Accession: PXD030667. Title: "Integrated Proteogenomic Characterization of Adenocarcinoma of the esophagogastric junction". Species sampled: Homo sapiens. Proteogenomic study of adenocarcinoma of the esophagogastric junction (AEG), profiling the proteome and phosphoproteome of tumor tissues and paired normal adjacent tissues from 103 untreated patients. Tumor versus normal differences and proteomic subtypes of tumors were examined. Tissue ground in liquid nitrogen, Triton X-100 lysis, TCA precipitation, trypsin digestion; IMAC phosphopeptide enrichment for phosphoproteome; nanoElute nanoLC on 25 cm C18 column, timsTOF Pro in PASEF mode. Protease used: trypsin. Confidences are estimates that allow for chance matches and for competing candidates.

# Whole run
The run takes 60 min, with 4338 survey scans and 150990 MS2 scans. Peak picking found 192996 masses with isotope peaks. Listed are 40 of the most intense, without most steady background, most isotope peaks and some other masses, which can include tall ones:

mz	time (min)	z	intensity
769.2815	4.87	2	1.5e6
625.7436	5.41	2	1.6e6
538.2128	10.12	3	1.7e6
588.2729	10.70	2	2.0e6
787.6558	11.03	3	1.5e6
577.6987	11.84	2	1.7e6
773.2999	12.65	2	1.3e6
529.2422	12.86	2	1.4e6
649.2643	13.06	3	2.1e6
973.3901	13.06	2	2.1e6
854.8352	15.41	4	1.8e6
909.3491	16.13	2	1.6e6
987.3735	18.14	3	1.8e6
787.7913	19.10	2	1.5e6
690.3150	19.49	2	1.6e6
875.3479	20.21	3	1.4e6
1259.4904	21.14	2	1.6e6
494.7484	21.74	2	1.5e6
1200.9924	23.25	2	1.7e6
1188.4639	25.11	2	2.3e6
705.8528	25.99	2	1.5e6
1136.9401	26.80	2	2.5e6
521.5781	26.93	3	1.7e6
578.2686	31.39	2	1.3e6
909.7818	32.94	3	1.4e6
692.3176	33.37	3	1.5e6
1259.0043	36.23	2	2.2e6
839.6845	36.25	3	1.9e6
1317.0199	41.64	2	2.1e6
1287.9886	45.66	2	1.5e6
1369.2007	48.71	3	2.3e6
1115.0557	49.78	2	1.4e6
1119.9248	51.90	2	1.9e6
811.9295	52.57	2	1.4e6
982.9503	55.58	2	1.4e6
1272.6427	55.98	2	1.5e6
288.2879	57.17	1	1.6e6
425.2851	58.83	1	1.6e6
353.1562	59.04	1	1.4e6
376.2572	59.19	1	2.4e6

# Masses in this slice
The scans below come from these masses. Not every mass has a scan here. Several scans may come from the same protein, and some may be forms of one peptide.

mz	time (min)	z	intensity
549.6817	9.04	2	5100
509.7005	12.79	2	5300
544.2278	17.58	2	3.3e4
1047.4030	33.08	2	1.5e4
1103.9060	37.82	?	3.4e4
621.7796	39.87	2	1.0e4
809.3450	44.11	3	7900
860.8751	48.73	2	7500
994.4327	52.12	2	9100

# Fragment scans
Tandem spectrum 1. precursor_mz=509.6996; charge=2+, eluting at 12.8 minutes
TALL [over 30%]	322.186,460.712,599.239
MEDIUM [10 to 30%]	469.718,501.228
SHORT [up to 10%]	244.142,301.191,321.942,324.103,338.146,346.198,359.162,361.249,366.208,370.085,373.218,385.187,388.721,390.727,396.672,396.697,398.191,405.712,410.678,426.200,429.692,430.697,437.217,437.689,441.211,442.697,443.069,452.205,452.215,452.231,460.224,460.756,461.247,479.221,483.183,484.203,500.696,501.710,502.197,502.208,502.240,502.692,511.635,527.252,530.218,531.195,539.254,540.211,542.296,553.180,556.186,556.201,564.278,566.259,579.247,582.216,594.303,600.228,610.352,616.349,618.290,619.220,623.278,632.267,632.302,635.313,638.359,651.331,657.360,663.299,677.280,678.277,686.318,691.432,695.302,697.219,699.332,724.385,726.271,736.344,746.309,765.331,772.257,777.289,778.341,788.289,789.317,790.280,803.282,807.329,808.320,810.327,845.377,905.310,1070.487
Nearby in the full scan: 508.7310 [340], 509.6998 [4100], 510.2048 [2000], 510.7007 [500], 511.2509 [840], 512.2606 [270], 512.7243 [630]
Ions assigned: y2+ +FR (322.186), y3+ +D (437.217), y4+ +E (566.259), y5+ +E (695.302), y6++ +R (426.200), b2+ +S(ph)R (324.103), b5+ +EED (697.219), y5-H2O+ (677.280), y5-NH3+ (678.277), b5-H3PO4+ (599.239), b6-H3PO4+ (746.309), parent-H3PO4++ (460.712), parent-H2O++ (500.696), internal-REED (530.218)
Possible sequences: {"S(ph)REEDFR": 0.99}
Source protein: RNA-binding protein 12B (RBM12B, Q8IXT5)

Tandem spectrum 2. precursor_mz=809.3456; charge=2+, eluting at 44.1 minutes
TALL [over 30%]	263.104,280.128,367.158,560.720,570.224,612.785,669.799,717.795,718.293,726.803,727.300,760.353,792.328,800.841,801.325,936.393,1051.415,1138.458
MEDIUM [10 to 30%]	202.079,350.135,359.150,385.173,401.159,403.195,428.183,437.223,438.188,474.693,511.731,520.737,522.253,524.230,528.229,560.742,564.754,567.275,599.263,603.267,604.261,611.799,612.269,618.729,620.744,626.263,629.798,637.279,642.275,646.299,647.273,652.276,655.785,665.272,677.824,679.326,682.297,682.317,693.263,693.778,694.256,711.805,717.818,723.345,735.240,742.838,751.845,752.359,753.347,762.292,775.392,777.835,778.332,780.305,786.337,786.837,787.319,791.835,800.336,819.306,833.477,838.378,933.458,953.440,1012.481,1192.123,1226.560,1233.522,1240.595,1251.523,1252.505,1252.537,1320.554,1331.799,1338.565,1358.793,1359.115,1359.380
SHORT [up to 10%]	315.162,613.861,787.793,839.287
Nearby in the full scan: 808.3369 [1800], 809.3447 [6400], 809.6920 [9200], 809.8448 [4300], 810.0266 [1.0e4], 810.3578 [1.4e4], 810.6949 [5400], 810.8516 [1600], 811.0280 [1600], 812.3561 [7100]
Ions assigned: y2+ +NF (280.128), y3+ +S (367.158), y5+ +SL (567.275), y6+ +D (682.297), y8+ +GV (838.378), b7+ (693.263), b8+ +S (780.305), b10+ +GV (936.393), b11+ +D (1051.415), b12+ +S (1138.458), b13+ +L (1251.523), b13++ (626.263), b14+ +S (1338.565), b14++ (669.799), b15++ +N (726.803), y2-NH3+ (263.104), y3-NH3+ (350.135), y6-NH3+ (665.272), b5-H3PO4+ (437.223), b8-H3PO4+ (682.317), b8-H2O+ (762.292), b9-H2O+ (819.306), b11-H3PO4+ (953.440), b12-H3PO4++ (520.737), b12-H2O++ (560.720), b13-H2O+ (1233.522), b14-H3PO4+ (1240.595), b14-H2O+ (1320.554), b15-H3PO4++ (677.824), b15-H2O++ (717.795), b15-NH3++ (718.293), parent-H3PO4++ (760.353), parent-H2O++ (800.336), parent-NH3++ (800.841), internal-SN (202.079), internal-LSN (315.162), b15++ M+1 (727.300)
Possible sequences: {"GRPGS(ph)GTSGVDSLSNF": 0.95}
Source protein: RNA-binding protein 12B (RBM12B, Q8IXT5)

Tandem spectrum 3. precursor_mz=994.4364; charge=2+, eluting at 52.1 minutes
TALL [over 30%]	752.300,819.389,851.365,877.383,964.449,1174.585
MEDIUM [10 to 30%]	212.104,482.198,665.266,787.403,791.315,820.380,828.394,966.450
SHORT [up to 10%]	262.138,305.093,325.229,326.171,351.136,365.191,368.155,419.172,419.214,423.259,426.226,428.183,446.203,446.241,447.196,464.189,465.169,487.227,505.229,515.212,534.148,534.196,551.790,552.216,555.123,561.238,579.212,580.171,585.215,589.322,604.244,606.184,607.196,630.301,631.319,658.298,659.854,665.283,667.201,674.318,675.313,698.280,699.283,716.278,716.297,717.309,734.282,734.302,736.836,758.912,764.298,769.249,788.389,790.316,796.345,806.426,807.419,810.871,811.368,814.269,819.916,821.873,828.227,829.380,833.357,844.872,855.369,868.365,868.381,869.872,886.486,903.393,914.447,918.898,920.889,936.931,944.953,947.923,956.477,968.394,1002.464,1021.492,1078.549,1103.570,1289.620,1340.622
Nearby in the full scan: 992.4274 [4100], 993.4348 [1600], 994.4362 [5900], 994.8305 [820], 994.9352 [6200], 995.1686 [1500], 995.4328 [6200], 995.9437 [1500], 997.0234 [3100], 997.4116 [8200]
Ions assigned: y2+ +DK (262.138), y5+ +C(cam)GW (665.266), y6+ +S (752.300), y7+ +V (851.365), y8+ +I (964.449), y10+ +PI (1174.585), y15++ (877.383), y16++ +S (920.889), b4+ (446.203), b7+ +S(ph)SN (814.269), y4-H2O+ (487.227), y6-H2O+ (734.282), y7-H2O+ (833.357), y15-H3PO4++ (828.394), y15-H2O++ (868.381), b7-H3PO4+ (716.297), internal-PNS(ph)SN (580.171)
Possible sequences: {"FSPNS(ph)SNPIIVSC(cam)GWDK": 0.60, "FSPNSS(ph)NPIIVSC(cam)GWDK": 0.40}
Source protein: Small ribosomal subunit protein RACK1 (RACK1, P63244)

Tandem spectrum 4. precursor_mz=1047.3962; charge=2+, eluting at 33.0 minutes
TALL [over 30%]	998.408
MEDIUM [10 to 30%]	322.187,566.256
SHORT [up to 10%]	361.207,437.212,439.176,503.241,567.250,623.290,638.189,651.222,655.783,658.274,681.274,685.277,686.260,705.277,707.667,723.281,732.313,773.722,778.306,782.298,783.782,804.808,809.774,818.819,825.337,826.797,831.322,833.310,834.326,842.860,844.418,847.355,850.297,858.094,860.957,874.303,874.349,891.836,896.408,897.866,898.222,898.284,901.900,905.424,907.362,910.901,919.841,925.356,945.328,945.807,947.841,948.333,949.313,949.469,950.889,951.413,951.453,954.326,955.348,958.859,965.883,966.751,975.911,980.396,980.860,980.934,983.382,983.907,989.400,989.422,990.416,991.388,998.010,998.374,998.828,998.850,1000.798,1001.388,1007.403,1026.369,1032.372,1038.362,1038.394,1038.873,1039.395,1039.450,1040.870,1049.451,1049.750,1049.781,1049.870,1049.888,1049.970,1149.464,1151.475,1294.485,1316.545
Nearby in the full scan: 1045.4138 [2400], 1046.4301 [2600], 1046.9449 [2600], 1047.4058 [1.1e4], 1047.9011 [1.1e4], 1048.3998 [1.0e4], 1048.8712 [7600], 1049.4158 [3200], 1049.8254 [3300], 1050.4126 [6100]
Ions assigned: y2+ +FR (322.187), y3+ +D (437.212), y4+ +E (566.256), y5+ +D (681.274), y7+ +PS(ph) (945.328), y12++ (826.797), y14++ +QE (955.348), b6+ (686.260), b7+ +F (833.310), b8+ +R (989.422), b9+ +C(cam) (1149.464), y7-H3PO4+ (847.355), y8-H3PO4+ (1007.403), y10-H3PO4++ (655.783), b11-H3PO4++ (658.274), parent-H3PO4++ (998.408), parent-H2O++ (1038.394), parent-NH3++ (1038.873)
Possible sequences: {"SPQEEDFRC(cam)PS(ph)DEDFR": 0.99}
Source protein: RNA-binding protein 12B (RBM12B, Q8IXT5)

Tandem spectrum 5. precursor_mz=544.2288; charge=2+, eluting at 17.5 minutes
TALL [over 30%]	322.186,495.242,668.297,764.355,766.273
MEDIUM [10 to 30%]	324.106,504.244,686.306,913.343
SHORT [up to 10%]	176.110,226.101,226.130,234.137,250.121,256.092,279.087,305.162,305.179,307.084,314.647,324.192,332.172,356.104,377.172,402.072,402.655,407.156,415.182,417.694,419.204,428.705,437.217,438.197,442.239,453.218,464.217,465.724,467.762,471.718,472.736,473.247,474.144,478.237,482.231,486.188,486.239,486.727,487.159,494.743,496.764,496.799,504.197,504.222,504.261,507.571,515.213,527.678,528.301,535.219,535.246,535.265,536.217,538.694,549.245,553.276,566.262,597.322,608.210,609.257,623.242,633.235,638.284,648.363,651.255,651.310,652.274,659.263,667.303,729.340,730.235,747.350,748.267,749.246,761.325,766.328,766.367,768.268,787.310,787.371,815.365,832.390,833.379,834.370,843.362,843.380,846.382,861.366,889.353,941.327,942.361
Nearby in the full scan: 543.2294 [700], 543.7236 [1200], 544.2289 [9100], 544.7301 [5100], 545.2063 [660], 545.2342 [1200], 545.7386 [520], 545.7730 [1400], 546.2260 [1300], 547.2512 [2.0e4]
Ions assigned: y2+ +FR (322.186), y3+ +D (437.217), y5+ +TE (667.303), y6+ +P (764.355), b2+ +RS(ph) (324.106), b6+ (766.273), b7+ +F (913.343), y2-NH3+ (305.162), y3-H2O+ (419.204), y7-H3PO4+ (833.379), b2-H3PO4+ (226.130), b4-H2O+ (504.197), b5-H3PO4+ (553.276), b5-H2O+ (633.235), b6-H3PO4+ (668.297), b6-H2O+ (748.267), b6-NH3+ (749.246), b7-H3PO4+ (815.365), parent-H3PO4++ (495.242)
Possible sequences: {"RS(ph)PTEDFR": 0.99}
Source protein: RNA-binding protein 12B (RBM12B, Q8IXT5)

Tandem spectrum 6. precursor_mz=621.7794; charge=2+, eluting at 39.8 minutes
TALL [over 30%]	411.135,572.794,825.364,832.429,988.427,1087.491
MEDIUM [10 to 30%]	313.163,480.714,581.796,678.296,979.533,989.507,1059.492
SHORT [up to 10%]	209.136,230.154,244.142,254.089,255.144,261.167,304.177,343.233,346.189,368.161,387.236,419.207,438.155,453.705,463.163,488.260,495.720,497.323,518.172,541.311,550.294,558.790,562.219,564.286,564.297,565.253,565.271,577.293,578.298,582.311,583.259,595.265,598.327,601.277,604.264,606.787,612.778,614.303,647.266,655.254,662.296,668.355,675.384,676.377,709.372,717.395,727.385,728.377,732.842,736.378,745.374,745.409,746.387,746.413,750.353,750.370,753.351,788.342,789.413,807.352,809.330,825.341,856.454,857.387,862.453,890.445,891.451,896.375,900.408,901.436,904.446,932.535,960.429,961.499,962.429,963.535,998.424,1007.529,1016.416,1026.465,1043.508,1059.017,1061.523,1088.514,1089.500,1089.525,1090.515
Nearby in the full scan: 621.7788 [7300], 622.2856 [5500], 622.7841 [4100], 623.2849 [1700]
Ions assigned: y2+ +VH (255.144), y4+ +FY (565.271), y7+ +PLG (832.429), b2+ +SR (244.142), b3+ +S(ph) (411.135), b6+ +PLG (678.296), b7+ +F (825.364), b8+ +Y (988.427), b9+ +V (1087.491), y8-H3PO4+ (901.436), b3-H3PO4+ (313.163), b7-H3PO4+ (727.385), b7-H2O+ (807.352), b8-H3PO4+ (890.445), b9-H3PO4+ (989.507), a8+ (960.429), a9+ (1059.492), parent-H3PO4++ (572.794), parent-H2O++ (612.778), internal-GFY (368.161), internal-PLGFY (578.298)
Possible sequences: {"SRS(ph)PLGFYVH": 0.95}
Source protein: RNA-binding protein 12B (RBM12B, Q8IXT5)

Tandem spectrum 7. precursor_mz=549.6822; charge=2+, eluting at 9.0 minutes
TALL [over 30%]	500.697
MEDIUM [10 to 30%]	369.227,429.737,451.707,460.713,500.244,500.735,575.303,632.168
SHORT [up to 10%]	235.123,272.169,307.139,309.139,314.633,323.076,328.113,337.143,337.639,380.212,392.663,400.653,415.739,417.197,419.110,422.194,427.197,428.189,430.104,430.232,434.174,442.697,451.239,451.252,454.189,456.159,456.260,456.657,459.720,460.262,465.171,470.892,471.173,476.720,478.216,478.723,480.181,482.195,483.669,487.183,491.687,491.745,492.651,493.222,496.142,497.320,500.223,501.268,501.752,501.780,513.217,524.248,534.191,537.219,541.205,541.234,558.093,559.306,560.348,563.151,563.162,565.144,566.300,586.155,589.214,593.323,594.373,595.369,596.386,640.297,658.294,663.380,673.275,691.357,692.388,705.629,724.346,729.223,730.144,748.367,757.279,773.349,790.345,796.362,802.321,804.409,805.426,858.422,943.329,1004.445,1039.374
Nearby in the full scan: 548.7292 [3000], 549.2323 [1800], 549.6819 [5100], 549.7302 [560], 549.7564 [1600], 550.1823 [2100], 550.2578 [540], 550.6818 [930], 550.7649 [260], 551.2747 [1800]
Ions assigned: y2+ +PR (272.169), y3+ +P (369.227), y5+ +HS(ph) (673.275), y5++ (337.143), y6+ +E (802.321), b4+ (563.151), b5+ +S(ph) (730.144), y5-H3PO4+ (575.303), y6-H2O++ (392.663), y7-H3PO4++ (417.197), b3-H3PO4+ (328.113), b4-H3PO4+ (465.171), b5-H3PO4+ (632.168), b6-H3PO4+ (729.223), parent-H3PO4++ (500.697)
Possible sequences: {"S(ph)EEHS(ph)PPR": 0.99}
Source protein: RNA-binding protein 12B (RBM12B, Q8IXT5)

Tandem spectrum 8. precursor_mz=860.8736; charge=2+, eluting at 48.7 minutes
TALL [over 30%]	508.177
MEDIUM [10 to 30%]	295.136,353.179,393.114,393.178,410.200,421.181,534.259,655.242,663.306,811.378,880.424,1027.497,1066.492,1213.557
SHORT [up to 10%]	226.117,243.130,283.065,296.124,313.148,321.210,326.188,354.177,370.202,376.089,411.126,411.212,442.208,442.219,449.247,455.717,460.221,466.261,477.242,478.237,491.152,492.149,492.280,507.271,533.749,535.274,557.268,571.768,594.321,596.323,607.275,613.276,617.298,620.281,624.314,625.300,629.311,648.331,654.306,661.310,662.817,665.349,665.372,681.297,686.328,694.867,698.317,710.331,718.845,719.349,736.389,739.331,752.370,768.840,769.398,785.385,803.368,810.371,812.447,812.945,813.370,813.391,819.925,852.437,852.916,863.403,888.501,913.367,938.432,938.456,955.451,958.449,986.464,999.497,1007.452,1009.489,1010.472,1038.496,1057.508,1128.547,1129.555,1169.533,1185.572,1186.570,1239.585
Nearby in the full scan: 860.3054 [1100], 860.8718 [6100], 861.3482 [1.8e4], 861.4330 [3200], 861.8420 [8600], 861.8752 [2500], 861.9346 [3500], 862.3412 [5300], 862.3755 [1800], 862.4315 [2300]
Ions assigned: y2+ +S(ph)P (283.065), y3+ +Q (411.126), y4+ +P (508.177), y5+ +F (655.242), b4+ (421.181), b5+ +L (534.259), b6+ +E (663.306), b7+ +F (810.371), b8+ +Q (938.432), b9+ +Q (1066.492), b9++ (533.749), b10+ +F (1213.557), y3-H3PO4+ (313.148), y3-H2O+ (393.114), y4-H3PO4+ (410.200), y4-NH3+ (491.152), y5-H3PO4+ (557.268), y7-H3PO4+ (813.391), y12-H3PO4++ (718.845), a9+ (1038.496), internal-PQ (226.117), internal-PHLE (477.242), internal-PHLEF (624.314), internal-PHLEFQ (752.370), y12-H3PO4++ M+1 (719.349)
Possible sequences: {"ADPHLEFQQFPQS(ph)P": 0.99}
Source protein: Proton-coupled folate transporter (SLC46A1, Q96NT5)

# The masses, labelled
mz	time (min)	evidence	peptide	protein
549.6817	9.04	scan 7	S(ph)EEHS(ph)PPR	RBM12B
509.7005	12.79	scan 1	S(ph)REEDFR	RBM12B
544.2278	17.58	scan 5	RS(ph)PTEDFR	RBM12B
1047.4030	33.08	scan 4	SPQEEDFRC(cam)PS(ph)DEDFR	RBM12B
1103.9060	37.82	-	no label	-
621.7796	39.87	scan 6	SRS(ph)PLGFYVH	RBM12B
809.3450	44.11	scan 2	GRPGS(ph)GTSGVDSLSNF	RBM12B
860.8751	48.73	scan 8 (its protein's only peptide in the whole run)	ADPHLEFQQFPQS(ph)P	SLC46A1 (rests on one peptide)
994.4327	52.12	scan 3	FSPNS(ph)SNPIIVSC(cam)GWDK (site uncertain)	RACK1

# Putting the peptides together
- Scans 1, 2, 4, 5, 6 and 7: 6 peptides of RNA-binding protein 12B (RBM12B, Q8IXT5). These scans cover residues 94-109, 250-257, 278-287, 637-644, 798-804 and 829-844 of its 1001 residues.